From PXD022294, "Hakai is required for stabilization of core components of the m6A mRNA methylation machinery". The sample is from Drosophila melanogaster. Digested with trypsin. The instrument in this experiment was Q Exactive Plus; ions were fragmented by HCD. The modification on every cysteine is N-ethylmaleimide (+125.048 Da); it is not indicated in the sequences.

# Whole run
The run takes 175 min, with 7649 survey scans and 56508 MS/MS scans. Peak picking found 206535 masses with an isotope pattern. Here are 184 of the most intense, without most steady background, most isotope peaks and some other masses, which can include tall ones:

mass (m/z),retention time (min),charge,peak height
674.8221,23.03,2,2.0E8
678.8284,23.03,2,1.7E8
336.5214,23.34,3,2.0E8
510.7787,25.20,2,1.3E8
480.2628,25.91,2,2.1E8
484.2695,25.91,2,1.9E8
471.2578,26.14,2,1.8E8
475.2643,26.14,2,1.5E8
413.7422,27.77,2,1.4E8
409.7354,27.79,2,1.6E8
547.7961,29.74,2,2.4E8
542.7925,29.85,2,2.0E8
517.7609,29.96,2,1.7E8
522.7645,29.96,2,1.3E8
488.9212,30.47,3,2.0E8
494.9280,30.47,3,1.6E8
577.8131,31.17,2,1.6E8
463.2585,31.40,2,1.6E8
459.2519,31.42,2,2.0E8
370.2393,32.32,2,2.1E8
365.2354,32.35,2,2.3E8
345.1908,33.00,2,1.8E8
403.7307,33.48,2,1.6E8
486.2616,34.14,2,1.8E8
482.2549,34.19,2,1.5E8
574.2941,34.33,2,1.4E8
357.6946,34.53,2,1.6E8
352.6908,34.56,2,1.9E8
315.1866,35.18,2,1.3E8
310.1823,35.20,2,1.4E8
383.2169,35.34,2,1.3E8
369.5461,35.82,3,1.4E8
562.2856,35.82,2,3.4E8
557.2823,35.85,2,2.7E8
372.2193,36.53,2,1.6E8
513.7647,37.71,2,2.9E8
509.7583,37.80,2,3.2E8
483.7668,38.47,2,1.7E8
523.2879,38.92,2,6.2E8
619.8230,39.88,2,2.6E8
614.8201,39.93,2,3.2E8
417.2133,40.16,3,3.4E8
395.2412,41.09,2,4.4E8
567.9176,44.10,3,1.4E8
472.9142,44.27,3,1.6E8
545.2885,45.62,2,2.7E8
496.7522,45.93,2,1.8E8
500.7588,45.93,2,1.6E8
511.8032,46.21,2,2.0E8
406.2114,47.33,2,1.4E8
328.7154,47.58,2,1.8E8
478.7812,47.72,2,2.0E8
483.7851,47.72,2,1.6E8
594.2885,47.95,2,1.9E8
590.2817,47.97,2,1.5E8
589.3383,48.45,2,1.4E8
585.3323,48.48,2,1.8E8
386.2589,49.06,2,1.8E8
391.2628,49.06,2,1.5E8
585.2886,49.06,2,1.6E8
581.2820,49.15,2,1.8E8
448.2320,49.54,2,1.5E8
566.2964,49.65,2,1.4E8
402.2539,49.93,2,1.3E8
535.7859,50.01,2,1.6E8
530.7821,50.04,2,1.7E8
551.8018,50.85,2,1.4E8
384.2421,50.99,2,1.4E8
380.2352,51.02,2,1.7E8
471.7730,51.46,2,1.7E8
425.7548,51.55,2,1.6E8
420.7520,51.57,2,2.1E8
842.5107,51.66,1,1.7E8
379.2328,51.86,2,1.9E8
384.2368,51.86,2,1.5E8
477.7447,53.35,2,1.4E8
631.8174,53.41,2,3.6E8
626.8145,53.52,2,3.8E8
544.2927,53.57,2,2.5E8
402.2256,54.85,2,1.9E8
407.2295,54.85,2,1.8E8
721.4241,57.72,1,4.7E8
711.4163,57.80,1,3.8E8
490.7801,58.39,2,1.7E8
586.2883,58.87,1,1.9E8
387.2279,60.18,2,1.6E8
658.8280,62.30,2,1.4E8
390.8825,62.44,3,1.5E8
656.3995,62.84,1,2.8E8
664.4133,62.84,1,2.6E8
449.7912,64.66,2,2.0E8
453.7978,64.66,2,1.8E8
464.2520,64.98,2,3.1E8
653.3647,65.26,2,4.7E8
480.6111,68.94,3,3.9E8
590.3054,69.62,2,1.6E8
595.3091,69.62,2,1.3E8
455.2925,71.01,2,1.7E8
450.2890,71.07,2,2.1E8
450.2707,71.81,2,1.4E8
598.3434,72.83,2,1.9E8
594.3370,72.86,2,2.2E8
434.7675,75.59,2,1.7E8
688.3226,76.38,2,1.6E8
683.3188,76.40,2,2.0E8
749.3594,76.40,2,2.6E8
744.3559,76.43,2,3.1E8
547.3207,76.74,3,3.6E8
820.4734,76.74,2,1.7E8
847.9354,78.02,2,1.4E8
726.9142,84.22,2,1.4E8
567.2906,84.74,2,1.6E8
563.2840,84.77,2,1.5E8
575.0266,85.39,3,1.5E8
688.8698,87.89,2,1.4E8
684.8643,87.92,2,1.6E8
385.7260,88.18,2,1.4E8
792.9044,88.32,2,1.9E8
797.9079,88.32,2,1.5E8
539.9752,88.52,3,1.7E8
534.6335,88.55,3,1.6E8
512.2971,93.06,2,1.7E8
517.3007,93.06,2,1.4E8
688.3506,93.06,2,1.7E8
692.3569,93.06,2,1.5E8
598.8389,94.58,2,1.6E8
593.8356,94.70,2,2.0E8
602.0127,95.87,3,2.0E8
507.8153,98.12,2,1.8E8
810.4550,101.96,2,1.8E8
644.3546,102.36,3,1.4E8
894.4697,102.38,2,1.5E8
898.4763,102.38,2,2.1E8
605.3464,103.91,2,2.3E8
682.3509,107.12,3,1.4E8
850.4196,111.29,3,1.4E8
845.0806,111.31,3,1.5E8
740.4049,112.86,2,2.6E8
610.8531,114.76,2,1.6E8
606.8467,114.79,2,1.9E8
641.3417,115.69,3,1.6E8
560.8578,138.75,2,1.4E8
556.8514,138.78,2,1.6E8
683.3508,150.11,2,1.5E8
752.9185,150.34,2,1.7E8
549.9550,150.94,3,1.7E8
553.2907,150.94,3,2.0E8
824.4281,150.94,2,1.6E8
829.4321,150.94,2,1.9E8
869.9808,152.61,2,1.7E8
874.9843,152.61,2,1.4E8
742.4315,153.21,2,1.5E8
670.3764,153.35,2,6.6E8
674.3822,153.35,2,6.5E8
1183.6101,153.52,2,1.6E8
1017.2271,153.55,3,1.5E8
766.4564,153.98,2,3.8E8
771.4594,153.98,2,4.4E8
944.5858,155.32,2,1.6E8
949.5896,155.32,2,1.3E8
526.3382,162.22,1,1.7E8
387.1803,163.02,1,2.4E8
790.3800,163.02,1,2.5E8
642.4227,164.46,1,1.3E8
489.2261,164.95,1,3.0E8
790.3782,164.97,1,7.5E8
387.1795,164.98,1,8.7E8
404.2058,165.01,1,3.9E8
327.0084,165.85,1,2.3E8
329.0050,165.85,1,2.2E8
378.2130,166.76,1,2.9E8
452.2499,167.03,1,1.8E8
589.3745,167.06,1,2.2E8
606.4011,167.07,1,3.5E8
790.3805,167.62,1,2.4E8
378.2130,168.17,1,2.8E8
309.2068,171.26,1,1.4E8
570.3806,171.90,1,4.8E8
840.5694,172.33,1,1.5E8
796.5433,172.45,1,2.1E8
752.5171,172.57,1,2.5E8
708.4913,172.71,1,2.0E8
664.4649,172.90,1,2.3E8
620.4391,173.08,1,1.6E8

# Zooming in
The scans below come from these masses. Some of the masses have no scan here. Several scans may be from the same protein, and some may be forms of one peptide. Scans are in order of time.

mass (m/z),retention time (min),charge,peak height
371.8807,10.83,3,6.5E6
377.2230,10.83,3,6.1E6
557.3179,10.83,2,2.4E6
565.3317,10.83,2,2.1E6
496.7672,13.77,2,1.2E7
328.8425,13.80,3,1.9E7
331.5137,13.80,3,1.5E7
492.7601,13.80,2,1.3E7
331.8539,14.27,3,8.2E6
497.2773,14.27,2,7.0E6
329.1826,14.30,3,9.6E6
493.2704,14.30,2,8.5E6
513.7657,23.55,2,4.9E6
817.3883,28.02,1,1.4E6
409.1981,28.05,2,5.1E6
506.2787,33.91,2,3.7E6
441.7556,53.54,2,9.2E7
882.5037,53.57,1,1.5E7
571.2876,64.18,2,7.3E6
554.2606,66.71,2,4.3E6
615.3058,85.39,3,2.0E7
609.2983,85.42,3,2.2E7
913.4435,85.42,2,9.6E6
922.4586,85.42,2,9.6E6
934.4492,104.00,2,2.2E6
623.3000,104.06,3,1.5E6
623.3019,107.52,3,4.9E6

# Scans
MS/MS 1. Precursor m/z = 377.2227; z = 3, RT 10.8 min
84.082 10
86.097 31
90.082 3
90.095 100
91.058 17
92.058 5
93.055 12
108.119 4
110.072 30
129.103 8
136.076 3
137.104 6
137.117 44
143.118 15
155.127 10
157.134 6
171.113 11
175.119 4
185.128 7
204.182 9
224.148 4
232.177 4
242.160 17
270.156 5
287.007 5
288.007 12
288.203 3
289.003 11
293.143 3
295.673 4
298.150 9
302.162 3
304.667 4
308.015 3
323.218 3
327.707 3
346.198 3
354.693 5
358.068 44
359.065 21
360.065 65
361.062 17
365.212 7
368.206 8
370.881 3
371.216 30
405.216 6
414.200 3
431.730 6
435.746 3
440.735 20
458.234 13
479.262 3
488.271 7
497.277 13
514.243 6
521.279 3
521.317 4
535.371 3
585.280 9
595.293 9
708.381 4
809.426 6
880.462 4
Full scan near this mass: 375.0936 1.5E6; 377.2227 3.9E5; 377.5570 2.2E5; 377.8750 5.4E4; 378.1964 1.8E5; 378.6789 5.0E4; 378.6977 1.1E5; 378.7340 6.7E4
Match: K(+8.01)IATLHSESK(+8.01)
Confidence: 99%
Protein: Dolichyl-diphosphooligosaccharide--protein glycosyltransferase subunit 2 (OstDelta, Q7K110)
Fragment ions:
155.127  y1 +K(+8.01)
242.160  y2 +S
458.234  y4 +SE
595.293  y5 +H
298.150  y5(2+)
708.381  y6 +L
354.693  y6(2+)
809.426  y7 +T
405.216  y7(2+)
880.462  y8 +A
440.735  y8(2+)
497.277  y9(2+) +I
535.371  b5
488.271  b9(2+)
137.117  y1-H2O
224.148  y2-H2O
431.730  y8-H2O(2+)
435.746  b8-H2O(2+)
479.262  b9-H2O(2+)
371.216  precursor-H2O(3+)
86.097  immonium L/I
110.072  immonium H

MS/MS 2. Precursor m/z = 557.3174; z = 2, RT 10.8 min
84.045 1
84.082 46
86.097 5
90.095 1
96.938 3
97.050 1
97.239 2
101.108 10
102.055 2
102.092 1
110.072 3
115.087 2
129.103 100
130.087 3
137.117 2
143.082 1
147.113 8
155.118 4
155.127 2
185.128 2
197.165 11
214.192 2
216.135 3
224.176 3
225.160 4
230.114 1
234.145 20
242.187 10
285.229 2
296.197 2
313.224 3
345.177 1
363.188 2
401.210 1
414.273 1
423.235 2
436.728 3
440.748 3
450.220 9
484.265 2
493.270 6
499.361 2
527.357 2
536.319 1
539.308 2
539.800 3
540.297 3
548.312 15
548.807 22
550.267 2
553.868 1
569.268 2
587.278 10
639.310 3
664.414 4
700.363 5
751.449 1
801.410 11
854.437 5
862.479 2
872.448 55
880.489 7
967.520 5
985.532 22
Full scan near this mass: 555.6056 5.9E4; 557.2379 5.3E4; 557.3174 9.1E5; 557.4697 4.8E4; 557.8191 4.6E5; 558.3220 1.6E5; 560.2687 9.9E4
Match: KIATLHSESK
Confidence: 99%
Protein: Dolichyl-diphosphooligosaccharide--protein glycosyltransferase subunit 2 (OstDelta, Q7K110)
Fragment ions:
147.113  y1 +K
234.145  y2 +S
363.188  y3 +E
450.220  y4 +S
587.278  y5 +H
700.363  y6 +L
801.410  y7 +T
401.210  y7(2+)
872.448  y8 +A
436.728  y8(2+)
985.532  y9 +I
493.270  y9(2+)
242.187  b2 +KI
313.224  b3 +A
414.273  b4 +T
527.357  b5 +L
664.414  b6 +H
751.449  b7 +S
880.489  b8 +E
440.748  b8(2+)
967.520  b9 +S
484.265  b9(2+)
129.103  y1-H2O
130.087  y1-NH3
216.135  y2-H2O
345.177  y3-H2O
569.268  y5-H2O
854.437  y8-H2O
224.176  b2-H2O
225.160  b2-NH3
296.197  b3-NH3
862.479  b8-H2O
101.108  a1
214.192  a2
285.229  a3
499.361  a5
548.312  precursor-H2O(2+)
548.807  precursor-NH3(2+)
185.128  internal IA
423.235  internal ATLH
84.045  immonium E-H2O
84.082  immonium K-NH3
86.097  immonium L/I
102.055  immonium E
110.072  immonium H

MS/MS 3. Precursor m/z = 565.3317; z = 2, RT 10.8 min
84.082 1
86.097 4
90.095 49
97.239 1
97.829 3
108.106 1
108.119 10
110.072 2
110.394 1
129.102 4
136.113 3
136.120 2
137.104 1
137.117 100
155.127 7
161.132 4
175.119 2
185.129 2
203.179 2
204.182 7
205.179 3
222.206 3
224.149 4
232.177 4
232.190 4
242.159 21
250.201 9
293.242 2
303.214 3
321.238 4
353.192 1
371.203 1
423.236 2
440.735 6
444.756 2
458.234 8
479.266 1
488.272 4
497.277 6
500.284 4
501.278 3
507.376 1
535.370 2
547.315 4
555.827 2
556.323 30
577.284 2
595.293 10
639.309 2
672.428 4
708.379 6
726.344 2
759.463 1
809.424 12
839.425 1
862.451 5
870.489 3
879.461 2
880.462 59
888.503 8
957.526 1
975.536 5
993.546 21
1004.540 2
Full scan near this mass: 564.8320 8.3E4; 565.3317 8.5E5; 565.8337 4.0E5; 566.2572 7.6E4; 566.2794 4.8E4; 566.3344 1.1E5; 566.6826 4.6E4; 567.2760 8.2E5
The same neutral mass as scan 1, in a different charge state and at about the same time. Recurring here: that scan's y2, y4, y5, y6, y7, y8, y8(2+) and y9(2+).
Match: K(+8.01)IATLHSESK(+8.01)
Confidence: 99%
Protein: Dolichyl-diphosphooligosaccharide--protein glycosyltransferase subunit 2 (OstDelta, Q7K110)
Fragment ions:
155.127  y1 +K(+8.01)
242.159  y2 +S
371.203  y3 +E
458.234  y4 +S
595.293  y5 +H
708.379  y6 +L
809.424  y7 +T
880.462  y8 +A
440.735  y8(2+)
993.546  y9 +I
497.277  y9(2+)
250.201  b2 +K(+8.01)I
321.238  b3 +A
535.370  b5 +TL
672.428  b6 +H
759.463  b7 +S
888.503  b8 +E
444.756  b8(2+)
975.536  b9 +S
488.272  b9(2+)
137.117  y1-H2O
224.149  y2-H2O
353.192  y3-H2O
577.284  y5-H2O
862.451  y8-H2O
232.190  b2-H2O
870.489  b8-H2O
957.526  b9-H2O
479.266  b9-H2O(2+)
222.206  a2
293.242  a3
507.376  a5
556.323  precursor-H2O(2+)
185.129  internal IA
423.236  internal ATLH
86.097  immonium L/I
110.072  immonium H

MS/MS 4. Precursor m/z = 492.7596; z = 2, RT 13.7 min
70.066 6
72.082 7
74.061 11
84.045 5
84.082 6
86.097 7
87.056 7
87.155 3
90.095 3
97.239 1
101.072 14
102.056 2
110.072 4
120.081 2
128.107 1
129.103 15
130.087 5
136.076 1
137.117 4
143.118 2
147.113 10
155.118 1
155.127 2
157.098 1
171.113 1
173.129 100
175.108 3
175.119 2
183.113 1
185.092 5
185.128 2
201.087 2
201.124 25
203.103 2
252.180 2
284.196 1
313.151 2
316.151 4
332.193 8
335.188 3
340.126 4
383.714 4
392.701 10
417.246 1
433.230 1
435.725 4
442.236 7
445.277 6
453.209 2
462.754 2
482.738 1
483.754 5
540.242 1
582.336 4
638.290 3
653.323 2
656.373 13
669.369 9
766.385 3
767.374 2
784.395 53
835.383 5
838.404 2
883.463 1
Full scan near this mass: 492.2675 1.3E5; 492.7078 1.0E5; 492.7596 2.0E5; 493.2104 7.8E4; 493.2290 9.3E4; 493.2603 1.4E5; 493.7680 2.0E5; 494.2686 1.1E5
Match: TVDSHLGQK
Confidence: 99%
Protein: Dolichyl-diphosphooligosaccharide--protein glycosyltransferase subunit 2 (OstDelta, Q7K110)
Fragment ions:
147.113  y1 +K
332.193  y3 +GQ
445.277  y4 +L
582.336  y5 +H
669.369  y6 +S
335.188  y6(2+)
784.395  y7 +D
392.701  y7(2+)
883.463  y8 +V
442.236  y8(2+)
201.124  b2 +TV
316.151  b3 +D
540.242  b5 +SH
653.323  b6 +L
838.404  b8 +GQ
129.103  y1-H2O
130.087  y1-NH3
766.385  y7-H2O
767.374  y7-NH3
433.230  y8-H2O(2+)
183.113  b2-H2O
74.061  a1
173.129  a2
483.754  precursor-H2O(2+)
143.118  internal LG-CO
171.113  internal LG
340.126  internal DSH
453.209  internal DSHL
72.082  immonium V
84.045  immonium Q-NH3
84.082  immonium K-NH3
86.097  immonium L/I
101.072  immonium Q
110.072  immonium H

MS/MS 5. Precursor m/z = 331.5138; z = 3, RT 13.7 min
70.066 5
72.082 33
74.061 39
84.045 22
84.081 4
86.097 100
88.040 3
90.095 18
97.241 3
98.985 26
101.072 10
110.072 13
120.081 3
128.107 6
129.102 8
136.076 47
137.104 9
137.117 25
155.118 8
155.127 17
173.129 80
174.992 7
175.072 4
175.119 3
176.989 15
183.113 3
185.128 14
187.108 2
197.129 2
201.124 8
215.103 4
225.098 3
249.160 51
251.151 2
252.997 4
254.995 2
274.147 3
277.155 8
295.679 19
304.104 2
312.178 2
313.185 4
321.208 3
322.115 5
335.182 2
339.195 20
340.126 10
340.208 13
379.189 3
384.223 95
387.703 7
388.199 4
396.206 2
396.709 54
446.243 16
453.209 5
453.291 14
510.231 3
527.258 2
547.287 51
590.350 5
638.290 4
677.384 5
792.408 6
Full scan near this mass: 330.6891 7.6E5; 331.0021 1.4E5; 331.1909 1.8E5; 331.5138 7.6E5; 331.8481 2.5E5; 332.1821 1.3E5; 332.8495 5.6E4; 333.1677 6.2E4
Compared with scan 4, the neutral mass is about 8.01 Da heavier. Recurring here: scan 4's b2. Moved by the same mass: that scan's y1 to 155.127, y3 to 340.208, y4 to 453.291, y5 to 590.350, y6 to 677.384.
Match: TVDSHLGQK(+8.01)
Confidence: 99%
Protein: Dolichyl-diphosphooligosaccharide--protein glycosyltransferase subunit 2 (OstDelta, Q7K110)
Fragment ions:
155.127  y1 +K(+8.01)
340.208  y3 +GQ
453.291  y4 +L
590.350  y5 +H
295.679  y5(2+)
677.384  y6 +S
339.195  y6(2+)
792.408  y7 +D
396.709  y7(2+)
446.243  y8(2+) +V
201.124  b2 +TV
137.117  y1-H2O
387.703  y7-H2O(2+)
388.199  y7-NH3(2+)
183.113  b2-H2O
74.061  a1
173.129  a2
187.108  internal VD-CO
215.103  internal VD
225.098  internal SH
251.151  internal HL
322.115  internal DSH-H2O
340.126  internal DSH
453.209  internal DSHL
72.082  immonium V
84.045  immonium Q-NH3
86.097  immonium L/I
88.040  immonium D
101.072  immonium Q
110.072  immonium H

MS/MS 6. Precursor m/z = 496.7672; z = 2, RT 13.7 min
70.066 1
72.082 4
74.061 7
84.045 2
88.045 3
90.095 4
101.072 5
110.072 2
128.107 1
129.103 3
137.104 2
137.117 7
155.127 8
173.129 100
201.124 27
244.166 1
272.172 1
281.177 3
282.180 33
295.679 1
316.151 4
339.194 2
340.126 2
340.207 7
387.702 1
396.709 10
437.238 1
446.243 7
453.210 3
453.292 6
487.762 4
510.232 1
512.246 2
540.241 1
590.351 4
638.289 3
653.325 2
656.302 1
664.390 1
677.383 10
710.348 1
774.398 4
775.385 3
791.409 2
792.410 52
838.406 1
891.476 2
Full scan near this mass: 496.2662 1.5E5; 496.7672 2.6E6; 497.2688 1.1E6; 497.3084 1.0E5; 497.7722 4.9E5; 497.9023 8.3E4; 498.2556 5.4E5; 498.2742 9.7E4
The same neutral mass as scan 5, in a different charge state and at about the same time. Recurring here: that scan's y4, y5, y5(2+), y6, y6(2+), y7, y7(2+) and y8(2+).
Match: TVDSHLGQK(+8.01)
Confidence: 99%
Protein: Dolichyl-diphosphooligosaccharide--protein glycosyltransferase subunit 2 (OstDelta, Q7K110)
Fragment ions:
155.127  y1 +K(+8.01)
340.207  y3 +GQ
453.292  y4 +L
590.351  y5 +H
295.679  y5(2+)
677.383  y6 +S
339.194  y6(2+)
792.410  y7 +D
396.709  y7(2+)
891.476  y8 +V
446.243  y8(2+)
201.124  b2 +TV
316.151  b3 +D
540.241  b5 +SH
653.325  b6 +L
710.348  b7 +G
838.406  b8 +Q
137.117  y1-H2O
774.398  y7-H2O
775.385  y7-NH3
387.702  y7-H2O(2+)
437.238  y8-H2O(2+)
74.061  a1
173.129  a2
512.246  a5
487.762  precursor-H2O(2+)
340.126  internal DSH
453.210  internal DSHL
72.082  immonium V
84.045  immonium Q-NH3
101.072  immonium Q
110.072  immonium H

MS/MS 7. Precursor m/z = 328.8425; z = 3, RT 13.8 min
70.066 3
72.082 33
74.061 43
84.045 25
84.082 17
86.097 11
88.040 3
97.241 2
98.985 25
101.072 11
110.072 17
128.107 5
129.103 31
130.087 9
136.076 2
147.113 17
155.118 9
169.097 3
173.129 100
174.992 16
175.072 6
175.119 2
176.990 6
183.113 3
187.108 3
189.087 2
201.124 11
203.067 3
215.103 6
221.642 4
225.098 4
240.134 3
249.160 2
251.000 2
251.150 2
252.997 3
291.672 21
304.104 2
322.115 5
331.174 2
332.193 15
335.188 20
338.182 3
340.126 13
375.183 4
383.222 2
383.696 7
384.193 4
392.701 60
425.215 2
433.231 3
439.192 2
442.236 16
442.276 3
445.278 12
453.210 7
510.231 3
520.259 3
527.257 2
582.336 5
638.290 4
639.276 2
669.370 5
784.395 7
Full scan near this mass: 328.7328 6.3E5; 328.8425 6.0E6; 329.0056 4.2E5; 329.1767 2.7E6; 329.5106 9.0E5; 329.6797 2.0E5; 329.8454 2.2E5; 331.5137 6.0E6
The same neutral mass as scan 4, in a different charge state and at about the same time. Recurring here: scan 4's y3, y4, y5, y6, y6(2+), y7, y7(2+) and y8(2+).
Match: TVDSHLGQK
Confidence: 99%
Protein: Dolichyl-diphosphooligosaccharide--protein glycosyltransferase subunit 2 (OstDelta, Q7K110)
Fragment ions:
147.113  y1 +K
74.061  y1(2+)
332.193  y3 +GQ
445.278  y4 +L
582.336  y5 +H
291.672  y5(2+)
669.370  y6 +S
335.188  y6(2+)
784.395  y7 +D
392.701  y7(2+)
442.236  y8(2+) +V
201.124  b2 +TV
129.103  y1-H2O
130.087  y1-NH3
383.696  y7-H2O(2+)
384.193  y7-NH3(2+)
433.231  y8-H2O(2+)
183.113  b2-H2O
173.129  a2
175.072  internal DS-CO
187.108  internal VD-CO
203.067  internal DS
215.103  internal VD
225.098  internal SH
251.150  internal HL
322.115  internal DSH-H2O
338.182  internal SHL
340.126  internal DSH
439.192  internal VDSH
453.210  internal DSHL
72.082  immonium V
84.045  immonium Q-NH3
84.082  immonium K-NH3
86.097  immonium L/I
88.040  immonium D
101.072  immonium Q
110.072  immonium H

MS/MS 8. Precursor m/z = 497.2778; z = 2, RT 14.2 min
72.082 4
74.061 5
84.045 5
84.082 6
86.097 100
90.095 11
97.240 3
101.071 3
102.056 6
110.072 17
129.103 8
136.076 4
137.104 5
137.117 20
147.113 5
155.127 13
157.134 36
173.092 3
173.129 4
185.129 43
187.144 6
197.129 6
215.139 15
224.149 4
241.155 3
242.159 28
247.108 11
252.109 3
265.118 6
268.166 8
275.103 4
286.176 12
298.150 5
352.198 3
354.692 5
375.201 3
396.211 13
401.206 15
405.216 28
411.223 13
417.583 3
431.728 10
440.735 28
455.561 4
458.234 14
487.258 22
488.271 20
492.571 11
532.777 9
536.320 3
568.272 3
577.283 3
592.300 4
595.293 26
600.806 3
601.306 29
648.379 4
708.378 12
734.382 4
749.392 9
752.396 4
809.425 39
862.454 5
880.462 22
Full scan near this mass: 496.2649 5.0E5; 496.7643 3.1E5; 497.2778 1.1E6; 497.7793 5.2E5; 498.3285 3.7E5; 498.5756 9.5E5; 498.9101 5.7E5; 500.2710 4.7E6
Relative to scan 1, the neutral mass is about 136.11 Da lighter. The peaks in common include that scan's y5, y5(2+), y6, y6(2+), y7, y7(2+), y8 and y8(2+).
Match: IATLHSESK(+8.01)
Confidence: 99%
Protein: Dolichyl-diphosphooligosaccharide--protein glycosyltransferase subunit 2 (OstDelta, Q7K110)
Fragment ions:
155.127  y1 +K(+8.01)
242.159  y2 +S
458.234  y4 +SE
595.293  y5 +H
298.150  y5(2+)
708.378  y6 +L
354.692  y6(2+)
809.425  y7 +T
405.216  y7(2+)
880.462  y8 +A
440.735  y8(2+)
185.129  b2 +IA
286.176  b3 +T
536.320  b5 +LH
752.396  b7 +SE
137.117  y1-H2O
224.149  y2-H2O
577.283  y5-H2O
396.211  y7-H2O(2+)
862.454  y8-H2O
431.728  y8-H2O(2+)
268.166  b3-H2O
734.382  b7-H2O
157.134  a2
488.271  precursor-H2O(2+)
173.092  internal AT
187.144  internal TL-CO
197.129  internal TL-H2O
215.139  internal TL
352.198  internal TLH
74.061  immonium T
84.045  immonium E-H2O
86.097  immonium L/I
102.056  immonium E
110.072  immonium H

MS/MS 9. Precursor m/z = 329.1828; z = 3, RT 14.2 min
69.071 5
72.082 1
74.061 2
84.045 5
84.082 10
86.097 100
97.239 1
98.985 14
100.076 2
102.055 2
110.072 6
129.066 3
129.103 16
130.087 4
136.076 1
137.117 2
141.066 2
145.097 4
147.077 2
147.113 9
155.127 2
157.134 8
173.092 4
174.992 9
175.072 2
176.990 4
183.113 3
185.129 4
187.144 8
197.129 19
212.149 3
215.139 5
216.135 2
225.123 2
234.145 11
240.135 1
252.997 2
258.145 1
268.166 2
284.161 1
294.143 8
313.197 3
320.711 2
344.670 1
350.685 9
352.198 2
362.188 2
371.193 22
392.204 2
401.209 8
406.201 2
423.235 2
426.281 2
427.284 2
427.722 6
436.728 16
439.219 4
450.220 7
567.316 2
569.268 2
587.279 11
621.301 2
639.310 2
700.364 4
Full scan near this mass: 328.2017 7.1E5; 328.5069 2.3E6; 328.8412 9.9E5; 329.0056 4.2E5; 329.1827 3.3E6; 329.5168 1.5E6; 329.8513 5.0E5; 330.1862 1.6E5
Against scan 8, this peptide measures about 8.01 Da lighter. Shared peaks include that scan's b2. Moved by the same mass, divided by the ion's charge: scan 8's y1 to 147.113, y2 to 234.145, y4 to 450.220, y5 to 587.279, y5(2+) to 294.143.
Match: IATLHSESK
Confidence: 99%
Protein: Dolichyl-diphosphooligosaccharide--protein glycosyltransferase subunit 2 (OstDelta, Q7K110)
Fragment ions:
147.113  y1 +K
74.061  y1(2+)
234.145  y2 +S
450.220  y4 +SE
587.279  y5 +H
294.143  y5(2+)
700.364  y6 +L
350.685  y6(2+)
401.209  y7(2+) +T
436.728  y8(2+) +A
185.129  b2 +IA
129.103  y1-H2O
130.087  y1-NH3
216.135  y2-H2O
173.092  y3-H2O(2+)
569.268  y5-H2O
392.204  y7-H2O(2+)
427.722  y8-H2O(2+)
268.166  b3-H2O
157.134  a2
187.144  internal TL-CO
197.129  internal TL-H2O
215.139  internal TL
352.198  internal TLH
423.235  internal ATLH
84.045  immonium E-H2O
84.082  immonium K-NH3
86.097  immonium L/I
102.055  immonium E
110.072  immonium H

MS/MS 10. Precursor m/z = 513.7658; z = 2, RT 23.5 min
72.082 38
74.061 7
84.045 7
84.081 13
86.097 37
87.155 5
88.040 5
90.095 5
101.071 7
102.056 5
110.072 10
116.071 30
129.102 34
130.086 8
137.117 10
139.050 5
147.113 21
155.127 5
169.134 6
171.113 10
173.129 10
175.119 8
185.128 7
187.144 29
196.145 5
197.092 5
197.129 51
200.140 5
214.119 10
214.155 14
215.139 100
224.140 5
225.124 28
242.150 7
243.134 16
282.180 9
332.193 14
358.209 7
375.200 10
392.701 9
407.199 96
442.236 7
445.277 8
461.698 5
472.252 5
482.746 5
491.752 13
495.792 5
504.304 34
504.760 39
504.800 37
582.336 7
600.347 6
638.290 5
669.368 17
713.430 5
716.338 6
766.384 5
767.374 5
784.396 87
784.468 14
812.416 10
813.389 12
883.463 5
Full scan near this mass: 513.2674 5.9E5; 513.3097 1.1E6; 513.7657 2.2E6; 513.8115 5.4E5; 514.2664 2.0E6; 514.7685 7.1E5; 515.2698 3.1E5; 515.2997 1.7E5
Against scan 7, the neutral mass is about 42.01 Da heavier. Shared peaks include that scan's y1, y3, y4, y5, y6, y7, y7(2+) and y8(2+). Shifted by that mass: that scan's b2 to 243.134.
Match: (+42.01)-TVDSHLGQK
Confidence: 75%
Protein: Dolichyl-diphosphooligosaccharide--protein glycosyltransferase subunit 2 (OstDelta, Q7K110), if the peptide is right
Fragment ions:
147.113  y1 +K
332.193  y3 +GQ
445.277  y4 +L
582.336  y5 +H
669.368  y6 +S
784.396  y7 +D
392.701  y7(2+)
883.463  y8 +V
442.236  y8(2+)
243.134  b2 +(+42.01)-TV
129.102  y1-H2O
130.086  y1-NH3
766.384  y7-H2O
767.374  y7-NH3
225.124  b2-H2O
116.071  a1
215.139  a2
504.760  precursor-H2O(2+)
171.113  internal LG
72.082  immonium V
74.061  immonium T
84.045  immonium Q-NH3
84.081  immonium K-NH3
86.097  immonium L/I
88.040  immonium D
101.071  immonium Q
110.072  immonium H

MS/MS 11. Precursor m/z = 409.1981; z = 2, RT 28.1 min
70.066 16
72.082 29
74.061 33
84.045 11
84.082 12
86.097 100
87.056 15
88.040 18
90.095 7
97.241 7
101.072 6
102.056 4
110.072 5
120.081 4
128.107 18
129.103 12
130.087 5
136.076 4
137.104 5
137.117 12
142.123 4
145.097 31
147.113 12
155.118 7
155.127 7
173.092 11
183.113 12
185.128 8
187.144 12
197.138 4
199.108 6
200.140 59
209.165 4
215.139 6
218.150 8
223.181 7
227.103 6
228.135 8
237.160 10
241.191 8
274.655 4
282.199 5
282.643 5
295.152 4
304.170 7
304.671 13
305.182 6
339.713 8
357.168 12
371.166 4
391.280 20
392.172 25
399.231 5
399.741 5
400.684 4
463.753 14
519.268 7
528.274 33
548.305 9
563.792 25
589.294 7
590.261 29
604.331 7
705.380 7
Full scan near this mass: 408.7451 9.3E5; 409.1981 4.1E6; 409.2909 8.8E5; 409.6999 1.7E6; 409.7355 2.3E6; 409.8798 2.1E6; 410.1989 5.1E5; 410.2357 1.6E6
Match: NLGCSAK
Confidence: 90%
Protein: Dolichyl-diphosphooligosaccharide--protein glycosyltransferase subunit 2 (OstDelta, Q7K110)
Fragment ions:
147.113  y1 +K
218.150  y2 +A
305.182  y3 +S
590.261  y5 +GC
228.135  b2 +NL
129.103  y1-H2O
130.087  y1-NH3
87.056  a1
200.140  a2
400.684  precursor-NH3(2+)
84.082  immonium K-NH3
86.097  immonium L/I

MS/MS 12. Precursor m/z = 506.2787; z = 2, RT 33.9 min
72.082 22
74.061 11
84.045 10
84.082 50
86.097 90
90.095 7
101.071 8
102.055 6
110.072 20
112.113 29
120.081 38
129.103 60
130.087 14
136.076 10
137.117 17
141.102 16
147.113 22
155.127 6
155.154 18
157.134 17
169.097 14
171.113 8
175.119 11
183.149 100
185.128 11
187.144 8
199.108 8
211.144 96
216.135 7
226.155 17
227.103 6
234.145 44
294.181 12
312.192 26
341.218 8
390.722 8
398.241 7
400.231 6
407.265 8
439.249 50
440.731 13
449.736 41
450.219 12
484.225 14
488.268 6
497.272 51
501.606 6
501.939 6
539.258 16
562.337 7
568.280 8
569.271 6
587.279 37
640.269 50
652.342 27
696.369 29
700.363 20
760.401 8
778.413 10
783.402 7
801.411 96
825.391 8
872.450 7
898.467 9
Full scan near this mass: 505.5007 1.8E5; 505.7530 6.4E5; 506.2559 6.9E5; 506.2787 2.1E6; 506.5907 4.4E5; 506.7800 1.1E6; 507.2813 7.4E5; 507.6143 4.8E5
Against scan 9, this peptide measures about 26.02 Da heavier. The peaks in common include scan 9's y1, y2, y4, y5 and y6. Moved by the same mass: scan 9's b2 to 211.144.
Match: (+26.02)-IATLHSESK
Confidence: 65%
Protein: Dolichyl-diphosphooligosaccharide--protein glycosyltransferase subunit 2 (OstDelta, Q7K110), if the peptide is right
Fragment ions:
147.113  y1 +K
234.145  y2 +S
450.219  y4 +SE
587.279  y5 +H
700.363  y6 +L
801.411  y7 +T
872.450  y8 +A
211.144  b2 +(+26.02)-IA
312.192  b3 +T
562.337  b5 +LH
778.413  b7 +SE
129.103  y1-H2O
130.087  y1-NH3
216.135  y2-H2O
569.271  y5-H2O
783.402  y7-H2O
294.181  b3-H2O
407.265  b4-H2O
760.401  b7-H2O
112.113  a1
183.149  a2
497.272  precursor-H2O(2+)
74.061  immonium T
84.045  immonium E-H2O
84.082  immonium K-NH3
86.097  immonium L/I
102.055  immonium E
110.072  immonium H

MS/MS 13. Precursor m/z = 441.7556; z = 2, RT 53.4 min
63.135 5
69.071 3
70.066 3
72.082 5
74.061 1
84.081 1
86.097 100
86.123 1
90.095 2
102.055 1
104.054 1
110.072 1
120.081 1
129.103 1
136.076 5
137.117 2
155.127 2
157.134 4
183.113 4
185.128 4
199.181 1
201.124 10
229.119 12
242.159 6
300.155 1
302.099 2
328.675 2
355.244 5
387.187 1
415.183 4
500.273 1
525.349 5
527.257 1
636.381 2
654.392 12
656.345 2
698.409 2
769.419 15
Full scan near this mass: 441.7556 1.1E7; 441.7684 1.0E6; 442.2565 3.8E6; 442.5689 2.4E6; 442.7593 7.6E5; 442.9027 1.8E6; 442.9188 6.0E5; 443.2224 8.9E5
Match: IDEGLLSK(+8.01)
Confidence: 99%
Protein: Dolichyl-diphosphooligosaccharide--protein glycosyltransferase subunit 2 (OstDelta, Q7K110)
Fragment ions:
155.127  y1 +K(+8.01)
242.159  y2 +S
355.244  y3 +L
525.349  y5 +GL
654.392  y6 +E
769.419  y7 +D
229.119  b2 +ID
415.183  b4 +EG
137.117  y1-H2O
636.381  y6-H2O
201.124  a2
387.187  a4
300.155  internal EGL
302.099  internal DEG
86.097  immonium L/I
102.055  immonium E

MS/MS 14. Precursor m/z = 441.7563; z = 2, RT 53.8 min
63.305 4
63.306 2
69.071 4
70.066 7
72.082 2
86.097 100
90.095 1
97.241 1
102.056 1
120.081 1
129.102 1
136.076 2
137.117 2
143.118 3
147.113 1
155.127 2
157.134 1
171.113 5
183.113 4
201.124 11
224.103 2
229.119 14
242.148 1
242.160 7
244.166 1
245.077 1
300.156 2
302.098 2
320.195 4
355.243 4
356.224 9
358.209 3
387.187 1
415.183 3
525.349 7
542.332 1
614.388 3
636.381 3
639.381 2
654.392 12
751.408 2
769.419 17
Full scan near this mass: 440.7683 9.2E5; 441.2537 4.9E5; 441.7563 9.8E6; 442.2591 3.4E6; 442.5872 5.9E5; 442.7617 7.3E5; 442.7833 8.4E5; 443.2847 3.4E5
Same precursor as scan 13 and at about the same time. The peaks in common include that scan's b2, b4, y1, y2, y3, y5, y6 and y7.
Match: IDEGLLSK(+8.01)
Confidence: 99%
Protein: Dolichyl-diphosphooligosaccharide--protein glycosyltransferase subunit 2 (OstDelta, Q7K110)
Fragment ions:
155.127  y1 +K(+8.01)
242.160  y2 +S
355.243  y3 +L
525.349  y5 +GL
654.392  y6 +E
769.419  y7 +D
229.119  b2 +ID
415.183  b4 +EG
137.117  y1-H2O
636.381  y6-H2O
751.408  y7-H2O
201.124  a2
387.187  a4
143.118  internal GL-CO
171.113  internal GL
245.077  internal DE
300.156  internal EGL
302.098  internal DEG
86.097  immonium L/I
102.056  immonium E

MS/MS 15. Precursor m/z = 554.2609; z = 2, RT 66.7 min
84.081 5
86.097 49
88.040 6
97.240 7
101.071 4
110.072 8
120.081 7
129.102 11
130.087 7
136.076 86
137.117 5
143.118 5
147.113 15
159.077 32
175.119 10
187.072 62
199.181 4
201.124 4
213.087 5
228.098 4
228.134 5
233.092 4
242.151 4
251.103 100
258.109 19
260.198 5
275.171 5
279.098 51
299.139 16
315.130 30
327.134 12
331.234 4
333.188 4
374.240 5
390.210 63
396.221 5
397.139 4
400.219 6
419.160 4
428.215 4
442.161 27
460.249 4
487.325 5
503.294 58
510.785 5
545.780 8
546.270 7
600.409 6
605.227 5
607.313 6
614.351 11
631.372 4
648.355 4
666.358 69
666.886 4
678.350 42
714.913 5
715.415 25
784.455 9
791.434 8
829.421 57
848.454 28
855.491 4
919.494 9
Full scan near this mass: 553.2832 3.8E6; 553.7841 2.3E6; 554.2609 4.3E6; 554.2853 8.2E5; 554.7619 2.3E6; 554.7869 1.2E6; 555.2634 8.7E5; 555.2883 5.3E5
Match: DYYYIGASR
Confidence: 99%
Protein: Dolichyl-diphosphooligosaccharide--protein glycosyltransferase subunit 2 (OstDelta, Q7K110)
Fragment ions:
175.119  y1 +R
333.188  y3 +AS
390.210  y4 +G
503.294  y5 +I
666.358  y6 +Y
829.421  y7 +Y
279.098  b2 +DY
442.161  b3 +Y
605.227  b4 +Y
88.040  a1
251.103  a2
159.077  internal AS
242.151  internal IGA
299.139  internal YY-CO
327.134  internal YY
86.097  immonium L/I
136.076  immonium Y
Likely also present: DAAGIAM(+15.99)EAIK (2+), giving y1 147.113, b2 187.072, b3 258.109, y2 260.198, b4 315.130, y3 331.234, b5 428.215, y5 607.313, y6 678.350, y7 791.434, y8 848.454, y9 919.494

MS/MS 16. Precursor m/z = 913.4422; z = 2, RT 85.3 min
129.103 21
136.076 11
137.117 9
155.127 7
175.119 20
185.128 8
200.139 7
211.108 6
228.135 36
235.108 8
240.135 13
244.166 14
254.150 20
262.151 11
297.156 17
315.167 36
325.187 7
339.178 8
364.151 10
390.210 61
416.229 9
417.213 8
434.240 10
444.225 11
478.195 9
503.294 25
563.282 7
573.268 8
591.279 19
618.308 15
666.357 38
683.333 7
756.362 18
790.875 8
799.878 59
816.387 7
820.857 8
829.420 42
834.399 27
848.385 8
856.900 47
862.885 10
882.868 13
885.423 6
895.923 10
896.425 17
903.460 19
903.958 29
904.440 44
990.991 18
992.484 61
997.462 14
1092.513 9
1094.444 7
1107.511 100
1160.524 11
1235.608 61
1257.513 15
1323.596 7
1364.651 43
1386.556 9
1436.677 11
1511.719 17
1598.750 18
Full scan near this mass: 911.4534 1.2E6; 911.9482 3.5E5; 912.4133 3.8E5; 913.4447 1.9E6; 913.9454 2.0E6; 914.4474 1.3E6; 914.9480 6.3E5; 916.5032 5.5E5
Against scan 15, the neutral mass is about 718.36 Da heavier. The peaks in common include that scan's y1, y4, y5, y6 and y7. Shifted by that mass: that scan's b2 to 997.462 (b8 here), b3 to 1160.524 (b9 here), b4 to 1323.596 (b10 here).
Match: LNSFEKDYYYIGASR
Confidence: 99%
Protein: Dolichyl-diphosphooligosaccharide--protein glycosyltransferase subunit 2 (OstDelta, Q7K110)
Fragment ions:
175.119  y1 +R
262.151  y2 +S
390.210  y4 +GA
503.294  y5 +I
666.357  y6 +Y
829.420  y7 +Y
992.484  y8 +Y
1107.511  y9 +D
1235.608  y10 +K
618.308  y10(2+)
1364.651  y11 +E
1511.719  y12 +F
756.362  y12(2+)
1598.750  y13 +S
799.878  y13(2+)
856.900  y14(2+) +N
228.135  b2 +LN
315.167  b3 +S
591.279  b5 +FE
834.399  b7 +KD
997.462  b8 +Y
1160.524  b9 +Y
1323.596  b10 +Y
1436.677  b11 +I
790.875  y13-H2O(2+)
848.385  y14-NH3(2+)
211.108  b2-NH3
297.156  b3-H2O
444.225  b4-H2O
573.268  b5-H2O
816.387  b7-H2O
200.139  a2
563.282  a5
904.440  precursor-H2O(2+)
235.108  internal SF
364.151  internal SFE
478.195  internal NSFE
136.076  immonium Y

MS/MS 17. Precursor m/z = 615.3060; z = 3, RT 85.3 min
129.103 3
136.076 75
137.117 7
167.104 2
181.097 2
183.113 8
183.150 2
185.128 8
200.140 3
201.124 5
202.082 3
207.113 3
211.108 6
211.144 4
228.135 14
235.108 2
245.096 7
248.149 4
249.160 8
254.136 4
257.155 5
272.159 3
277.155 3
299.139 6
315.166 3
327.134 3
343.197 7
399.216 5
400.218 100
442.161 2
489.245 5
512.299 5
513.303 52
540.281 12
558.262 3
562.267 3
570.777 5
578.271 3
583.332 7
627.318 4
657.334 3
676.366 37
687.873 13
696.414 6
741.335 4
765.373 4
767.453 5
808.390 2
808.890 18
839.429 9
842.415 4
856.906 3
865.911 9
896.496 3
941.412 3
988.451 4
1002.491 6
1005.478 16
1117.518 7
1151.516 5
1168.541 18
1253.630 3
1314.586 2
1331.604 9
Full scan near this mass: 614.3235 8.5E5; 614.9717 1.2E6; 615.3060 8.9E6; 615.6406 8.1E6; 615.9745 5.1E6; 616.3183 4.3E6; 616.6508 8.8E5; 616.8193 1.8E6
Against scan 16, the neutral mass is about 18.03 Da heavier. Recurring here: scan 16's b2 and b3. Shifted by that mass, divided by the ion's charge: that scan's y10 to 1253.630, y10(2+) to 627.318, y12(2+) to 765.373, y13(2+) to 808.890, y14(2+) to 865.911.
Match: LNSFEK(+8.01)DYYYIGASR(+10.01)
Confidence: 99%
Protein: Dolichyl-diphosphooligosaccharide--protein glycosyltransferase subunit 2 (OstDelta, Q7K110)
Fragment ions:
185.128  y1 +R(+10.01)
272.159  y2 +S
343.197  y3 +A
400.218  y4 +G
513.303  y5 +I
257.155  y5(2+)
676.366  y6 +Y
839.429  y7 +Y
1002.491  y8 +Y
1117.518  y9 +D
1253.630  y10 +K(+8.01)
627.318  y10(2+)
765.373  y12(2+) +FE
808.890  y13(2+) +S
865.911  y14(2+) +N
228.135  b2 +LN
315.166  b3 +S
842.415  b7
1005.478  b8 +Y
1168.541  b9 +Y
1331.604  b10 +Y
248.149  y5-H2O(2+)
856.906  y14-H2O(2+)
211.108  b2-NH3
988.451  b8-NH3
1151.516  b9-NH3
1314.586  b10-NH3
200.140  a2
202.082  internal NS
207.113  internal SF-CO
235.108  internal SF
249.160  internal YI-CO
277.155  internal YI
299.139  internal YY-CO
327.134  internal YY
442.161  internal DYY
578.271  internal K(+8.01)DYY
136.076  immonium Y

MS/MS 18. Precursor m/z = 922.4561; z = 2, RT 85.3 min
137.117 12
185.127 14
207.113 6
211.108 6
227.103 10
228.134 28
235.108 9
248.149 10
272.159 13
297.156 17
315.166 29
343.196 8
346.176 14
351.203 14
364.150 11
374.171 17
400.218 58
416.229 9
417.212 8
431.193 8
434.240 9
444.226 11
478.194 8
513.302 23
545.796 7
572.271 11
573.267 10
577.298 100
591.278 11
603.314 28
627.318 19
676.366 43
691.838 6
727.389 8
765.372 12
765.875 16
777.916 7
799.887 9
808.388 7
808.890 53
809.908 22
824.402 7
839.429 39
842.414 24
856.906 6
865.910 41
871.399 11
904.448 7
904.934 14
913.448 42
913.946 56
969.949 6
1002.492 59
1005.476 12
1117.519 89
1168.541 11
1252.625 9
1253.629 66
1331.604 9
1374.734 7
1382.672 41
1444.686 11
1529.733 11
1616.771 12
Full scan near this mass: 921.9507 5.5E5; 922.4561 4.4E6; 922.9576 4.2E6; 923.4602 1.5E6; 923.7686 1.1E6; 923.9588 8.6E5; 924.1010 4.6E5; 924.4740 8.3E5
The same neutral mass as scan 17, at another charge and at about the same time. The peaks in common include scan 17's y7, y8, y9, y10, y10(2+), y12(2+), y13(2+) and y14(2+).
Match: LNSFEK(+8.01)DYYYIGASR(+10.01)
Confidence: 99%
Protein: Dolichyl-diphosphooligosaccharide--protein glycosyltransferase subunit 2 (OstDelta, Q7K110)
Fragment ions:
185.127  y1 +R(+10.01)
272.159  y2 +S
343.196  y3 +A
400.218  y4 +G
513.302  y5 +I
676.366  y6 +Y
839.429  y7 +Y
1002.492  y8 +Y
1117.519  y9 +D
1253.629  y10 +K(+8.01)
627.318  y10(2+)
1382.672  y11 +E
691.838  y11(2+)
1529.733  y12 +F
765.372  y12(2+)
1616.771  y13 +S
808.890  y13(2+)
865.910  y14(2+) +N
228.134  b2 +LN
315.166  b3 +S
591.278  b5 +FE
727.389  b6 +K(+8.01)
842.414  b7 +D
1005.476  b8 +Y
1168.541  b9 +Y
1331.604  b10 +Y
1444.686  b11 +I
799.887  y13-H2O(2+)
856.906  y14-H2O(2+)
211.108  b2-NH3
297.156  b3-H2O
444.226  b4-H2O
573.267  b5-H2O
824.402  b7-H2O
913.448  precursor-H2O(2+)
913.946  precursor-NH3(2+)
207.113  internal SF-CO
235.108  internal SF
364.150  internal SFE
478.194  internal NSFE
765.875  y12(2+) iso1

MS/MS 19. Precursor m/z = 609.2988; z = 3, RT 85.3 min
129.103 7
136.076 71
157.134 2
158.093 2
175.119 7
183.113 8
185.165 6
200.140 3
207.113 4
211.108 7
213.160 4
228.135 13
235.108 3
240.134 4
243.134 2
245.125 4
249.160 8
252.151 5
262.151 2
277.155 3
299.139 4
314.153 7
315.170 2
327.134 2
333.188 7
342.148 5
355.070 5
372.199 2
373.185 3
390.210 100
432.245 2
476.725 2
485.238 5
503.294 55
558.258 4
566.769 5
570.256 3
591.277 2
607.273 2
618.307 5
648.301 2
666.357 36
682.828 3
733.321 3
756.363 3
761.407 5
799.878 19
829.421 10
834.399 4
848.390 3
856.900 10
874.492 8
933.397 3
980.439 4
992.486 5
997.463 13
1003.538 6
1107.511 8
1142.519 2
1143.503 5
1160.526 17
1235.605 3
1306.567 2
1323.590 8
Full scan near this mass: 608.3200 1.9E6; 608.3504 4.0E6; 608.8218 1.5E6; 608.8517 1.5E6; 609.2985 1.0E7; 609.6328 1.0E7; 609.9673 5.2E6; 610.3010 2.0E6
Same neutral mass as scan 16, in a different charge state and at about the same time. The peaks in common include scan 16's y7, y8, y9, y10, y10(2+), y12(2+), y13(2+) and y14(2+).
Match: LNSFEKDYYYIGASR
Confidence: 99%
Protein: Dolichyl-diphosphooligosaccharide--protein glycosyltransferase subunit 2 (OstDelta, Q7K110)
Fragment ions:
175.119  y1 +R
262.151  y2 +S
333.188  y3 +A
390.210  y4 +G
503.294  y5 +I
252.151  y5(2+)
666.357  y6 +Y
829.421  y7 +Y
992.486  y8 +Y
1107.511  y9 +D
1235.605  y10 +K
618.307  y10(2+)
682.828  y11(2+) +E
756.363  y12(2+) +F
799.878  y13(2+) +S
856.900  y14(2+) +N
228.135  b2 +LN
315.170  b3 +S
591.277  b5 +FE
834.399  b7 +KD
997.463  b8 +Y
1160.526  b9 +Y
1323.590  b10 +Y
158.093  y1-NH3
245.125  y2-NH3
372.199  y4-H2O
373.185  y4-NH3
848.390  y14-NH3(2+)
211.108  b2-NH3
980.439  b8-NH3
1142.519  b9-H2O
1143.503  b9-NH3
1306.567  b10-NH3
200.140  a2
207.113  internal SF-CO
235.108  internal SF
249.160  internal YI-CO
277.155  internal YI
299.139  internal YY-CO
327.134  internal YY
570.256  internal KDYY
136.076  immonium Y

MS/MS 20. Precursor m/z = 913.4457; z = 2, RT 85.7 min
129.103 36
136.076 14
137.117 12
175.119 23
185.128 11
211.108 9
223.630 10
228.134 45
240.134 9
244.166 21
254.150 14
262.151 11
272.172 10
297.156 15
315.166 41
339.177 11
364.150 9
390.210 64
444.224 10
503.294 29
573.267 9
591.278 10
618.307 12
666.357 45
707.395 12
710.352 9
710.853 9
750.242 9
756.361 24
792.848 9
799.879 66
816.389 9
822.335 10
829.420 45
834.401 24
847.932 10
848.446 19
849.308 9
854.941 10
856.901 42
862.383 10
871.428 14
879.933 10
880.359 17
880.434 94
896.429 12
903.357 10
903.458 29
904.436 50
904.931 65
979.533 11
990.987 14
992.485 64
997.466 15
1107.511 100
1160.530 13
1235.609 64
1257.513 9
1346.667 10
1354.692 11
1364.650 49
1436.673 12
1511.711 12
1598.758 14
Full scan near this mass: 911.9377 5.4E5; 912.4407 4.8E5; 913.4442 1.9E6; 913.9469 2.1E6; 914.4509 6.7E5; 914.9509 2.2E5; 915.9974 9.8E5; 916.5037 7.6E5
Same neutral mass as scan 19, in a different charge state and at about the same time. Recurring here: that scan's y7, y8, y9, y10, y10(2+), y12(2+), y13(2+) and y14(2+).
Match: LNSFEKDYYYIGASR
Confidence: 99%
Protein: Dolichyl-diphosphooligosaccharide--protein glycosyltransferase subunit 2 (OstDelta, Q7K110)
Fragment ions:
175.119  y1 +R
262.151  y2 +S
390.210  y4 +GA
503.294  y5 +I
666.357  y6 +Y
829.420  y7 +Y
992.485  y8 +Y
1107.511  y9 +D
1235.609  y10 +K
618.307  y10(2+)
1364.650  y11 +E
1511.711  y12 +F
756.361  y12(2+)
1598.758  y13 +S
799.879  y13(2+)
856.901  y14(2+) +N
228.134  b2 +LN
315.166  b3 +S
591.278  b5 +FE
834.401  b7 +KD
997.466  b8 +Y
1160.530  b9 +Y
1436.673  b11 +YI
211.108  b2-NH3
297.156  b3-H2O
444.224  b4-H2O
573.267  b5-H2O
816.389  b7-H2O
904.436  precursor-H2O(2+)
904.931  precursor-NH3(2+)
364.150  internal SFE
136.076  immonium Y

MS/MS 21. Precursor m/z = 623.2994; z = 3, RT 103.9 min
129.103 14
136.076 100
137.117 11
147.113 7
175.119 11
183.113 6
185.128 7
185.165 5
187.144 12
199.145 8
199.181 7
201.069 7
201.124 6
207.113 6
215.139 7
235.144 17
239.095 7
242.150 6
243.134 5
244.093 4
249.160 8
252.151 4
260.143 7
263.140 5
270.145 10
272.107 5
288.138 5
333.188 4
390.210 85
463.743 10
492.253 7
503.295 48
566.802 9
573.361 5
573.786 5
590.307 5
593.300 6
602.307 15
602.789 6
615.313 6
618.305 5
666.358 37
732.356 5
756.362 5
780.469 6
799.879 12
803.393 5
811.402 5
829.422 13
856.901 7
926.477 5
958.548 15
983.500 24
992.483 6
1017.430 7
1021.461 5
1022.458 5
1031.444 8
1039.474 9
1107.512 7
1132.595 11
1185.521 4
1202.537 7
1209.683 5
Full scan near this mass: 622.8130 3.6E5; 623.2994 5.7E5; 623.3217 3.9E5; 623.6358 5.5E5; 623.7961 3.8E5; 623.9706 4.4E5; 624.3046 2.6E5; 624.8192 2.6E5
Against scan 20, this peptide measures about 42.00 Da heavier. Recurring here: that scan's y6, y7, y8, y9, y10(2+), y12(2+), y13(2+) and y14(2+). Shifted by that mass: that scan's b8 to 1039.474, b9 to 1202.537.
Match: (+42.01)-LNSFEKDYYYIGASR
Confidence: 85%
Protein: Dolichyl-diphosphooligosaccharide--protein glycosyltransferase subunit 2 (OstDelta, Q7K110)
Fragment ions:
175.119  y1 +R
333.188  y3 +AS
390.210  y4 +G
503.295  y5 +I
252.151  y5(2+)
666.358  y6 +Y
829.422  y7 +Y
992.483  y8 +Y
1107.512  y9 +D
618.305  y10(2+) +K
756.362  y12(2+) +FE
799.879  y13(2+) +S
856.901  y14(2+) +N
270.145  b2 +(+42.01)-LN
1039.474  b8
1202.537  b9 +Y
1021.461  b8-H2O
1185.521  b9-NH3
242.150  a2
136.076  immonium Y
1022.458  b8-H2O iso1

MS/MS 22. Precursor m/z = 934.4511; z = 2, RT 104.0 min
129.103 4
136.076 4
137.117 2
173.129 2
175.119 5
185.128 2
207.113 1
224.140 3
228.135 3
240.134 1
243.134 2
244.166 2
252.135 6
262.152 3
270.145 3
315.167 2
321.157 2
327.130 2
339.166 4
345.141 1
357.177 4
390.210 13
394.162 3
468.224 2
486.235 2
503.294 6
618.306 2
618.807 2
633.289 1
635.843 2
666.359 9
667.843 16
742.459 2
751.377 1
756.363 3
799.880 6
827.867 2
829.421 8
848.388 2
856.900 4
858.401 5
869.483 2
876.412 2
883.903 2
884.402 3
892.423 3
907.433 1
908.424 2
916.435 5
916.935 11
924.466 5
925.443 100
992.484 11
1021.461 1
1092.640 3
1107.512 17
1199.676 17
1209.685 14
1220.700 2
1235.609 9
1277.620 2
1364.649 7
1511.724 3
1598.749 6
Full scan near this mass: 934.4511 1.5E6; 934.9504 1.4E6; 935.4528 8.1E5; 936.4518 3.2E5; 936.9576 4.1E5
Same neutral mass as scan 21, in a different charge state and at about the same time. Shared peaks include scan 21's y6, y7, y8, y9, y10(2+), y12(2+), y13(2+) and y14(2+).
Match: (+42.01)-LNSFEKDYYYIGASR
Confidence: 85%
Protein: Dolichyl-diphosphooligosaccharide--protein glycosyltransferase subunit 2 (OstDelta, Q7K110)
Fragment ions:
175.119  y1 +R
262.152  y2 +S
390.210  y4 +GA
503.294  y5 +I
666.359  y6 +Y
829.421  y7 +Y
992.484  y8 +Y
1107.512  y9 +D
1235.609  y10 +K
618.306  y10(2+)
1364.649  y11 +E
1511.724  y12 +F
756.363  y12(2+)
1598.749  y13 +S
799.880  y13(2+)
856.900  y14(2+) +N
270.145  b2 +(+42.01)-LN
357.177  b3 +S
633.289  b5 +FE
876.412  b7 +KD
848.388  y14-NH3(2+)
252.135  b2-H2O
339.166  b3-H2O
486.235  b4-H2O
858.401  b7-H2O
1021.461  b8-H2O
925.443  precursor-H2O(2+)
136.076  immonium Y
618.807  y10(2+) iso1

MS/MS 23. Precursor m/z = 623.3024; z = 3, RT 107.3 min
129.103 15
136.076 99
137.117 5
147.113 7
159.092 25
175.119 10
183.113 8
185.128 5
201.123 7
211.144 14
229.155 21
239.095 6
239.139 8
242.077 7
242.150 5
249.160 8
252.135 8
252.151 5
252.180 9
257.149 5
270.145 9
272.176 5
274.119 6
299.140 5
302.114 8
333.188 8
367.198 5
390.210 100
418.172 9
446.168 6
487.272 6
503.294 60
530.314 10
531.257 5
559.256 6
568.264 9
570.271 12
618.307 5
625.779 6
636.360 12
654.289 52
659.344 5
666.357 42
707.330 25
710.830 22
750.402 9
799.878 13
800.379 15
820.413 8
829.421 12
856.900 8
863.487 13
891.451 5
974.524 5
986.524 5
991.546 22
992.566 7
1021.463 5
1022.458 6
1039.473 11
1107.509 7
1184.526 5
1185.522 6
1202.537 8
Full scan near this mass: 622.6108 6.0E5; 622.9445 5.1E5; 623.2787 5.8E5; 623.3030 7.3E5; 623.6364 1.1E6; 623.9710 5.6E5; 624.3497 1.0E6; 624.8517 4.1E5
Same neutral mass as scan 22, at another charge, but 3 min later. Recurring here: scan 22's y4, y5, y6, y7, y9, y10(2+), y13(2+) and y14(2+).
Match: (+42.01)-LNSFEKDYYYIGASR
Confidence: 75%
Protein: Dolichyl-diphosphooligosaccharide--protein glycosyltransferase subunit 2 (OstDelta, Q7K110), if the peptide is right
Fragment ions:
175.119  y1 +R
333.188  y3 +AS
390.210  y4 +G
503.294  y5 +I
252.151  y5(2+)
666.357  y6 +Y
829.421  y7 +Y
1107.509  y9 +DY
618.307  y10(2+) +K
799.878  y13(2+) +SFE
856.900  y14(2+) +N
270.145  b2 +(+42.01)-LN
1039.473  b8
1202.537  b9 +Y
252.135  b2-H2O
1021.463  b8-H2O
1184.526  b9-H2O
242.150  a2
136.076  immonium Y
800.379  y13(2+) iso1
1185.522  b9-H2O iso1

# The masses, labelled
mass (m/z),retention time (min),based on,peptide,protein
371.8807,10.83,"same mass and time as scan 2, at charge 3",KIATLHSESK,OstDelta
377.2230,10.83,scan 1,K(+8.01)IATLHSESK(+8.01),OstDelta
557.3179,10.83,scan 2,KIATLHSESK,OstDelta
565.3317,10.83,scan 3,K(+8.01)IATLHSESK(+8.01),OstDelta
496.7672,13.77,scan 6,TVDSHLGQK(+8.01),OstDelta
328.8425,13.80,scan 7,TVDSHLGQK,OstDelta
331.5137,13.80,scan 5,TVDSHLGQK(+8.01),OstDelta
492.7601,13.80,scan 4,TVDSHLGQK,OstDelta
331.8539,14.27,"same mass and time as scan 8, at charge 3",IATLHSESK(+8.01),OstDelta
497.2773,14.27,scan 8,IATLHSESK(+8.01),OstDelta
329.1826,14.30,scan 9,IATLHSESK,OstDelta
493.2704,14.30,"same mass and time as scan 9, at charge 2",IATLHSESK,OstDelta
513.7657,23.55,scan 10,(+42.01)-TVDSHLGQK (uncertain),"OstDelta, if the peptide is right"
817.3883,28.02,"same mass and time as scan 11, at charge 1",NLGCSAK,OstDelta
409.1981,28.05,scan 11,NLGCSAK,OstDelta
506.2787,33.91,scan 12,(+26.02)-IATLHSESK (uncertain),"OstDelta, if the peptide is right"
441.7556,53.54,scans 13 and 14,IDEGLLSK(+8.01),OstDelta
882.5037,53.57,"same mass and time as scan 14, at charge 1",IDEGLLSK(+8.01),OstDelta
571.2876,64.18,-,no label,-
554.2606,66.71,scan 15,DYYYIGASR,OstDelta
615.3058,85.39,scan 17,LNSFEK(+8.01)DYYYIGASR(+10.01),OstDelta
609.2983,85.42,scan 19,LNSFEKDYYYIGASR,OstDelta
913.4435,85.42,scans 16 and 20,LNSFEKDYYYIGASR,OstDelta
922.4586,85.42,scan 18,LNSFEK(+8.01)DYYYIGASR(+10.01),OstDelta
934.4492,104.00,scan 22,(+42.01)-LNSFEKDYYYIGASR,OstDelta
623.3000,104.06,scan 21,(+42.01)-LNSFEKDYYYIGASR,OstDelta
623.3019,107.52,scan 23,(+42.01)-LNSFEKDYYYIGASR (uncertain),"OstDelta, if the peptide is right"

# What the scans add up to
- Scans 1, 2, 3, 4, 5, 6, 7, 8, 9, 11, 13, 14, 15, 16, 17, 18, 19, 20, 21 and 22: 7 peptides of Dolichyl-diphosphooligosaccharide--protein glycosyltransferase subunit 2 (OstDelta, Q7K110). These scans cover residues 23-31 and 73-112 of its 634 residues. Scans 10, 12 and 23 may belong here too.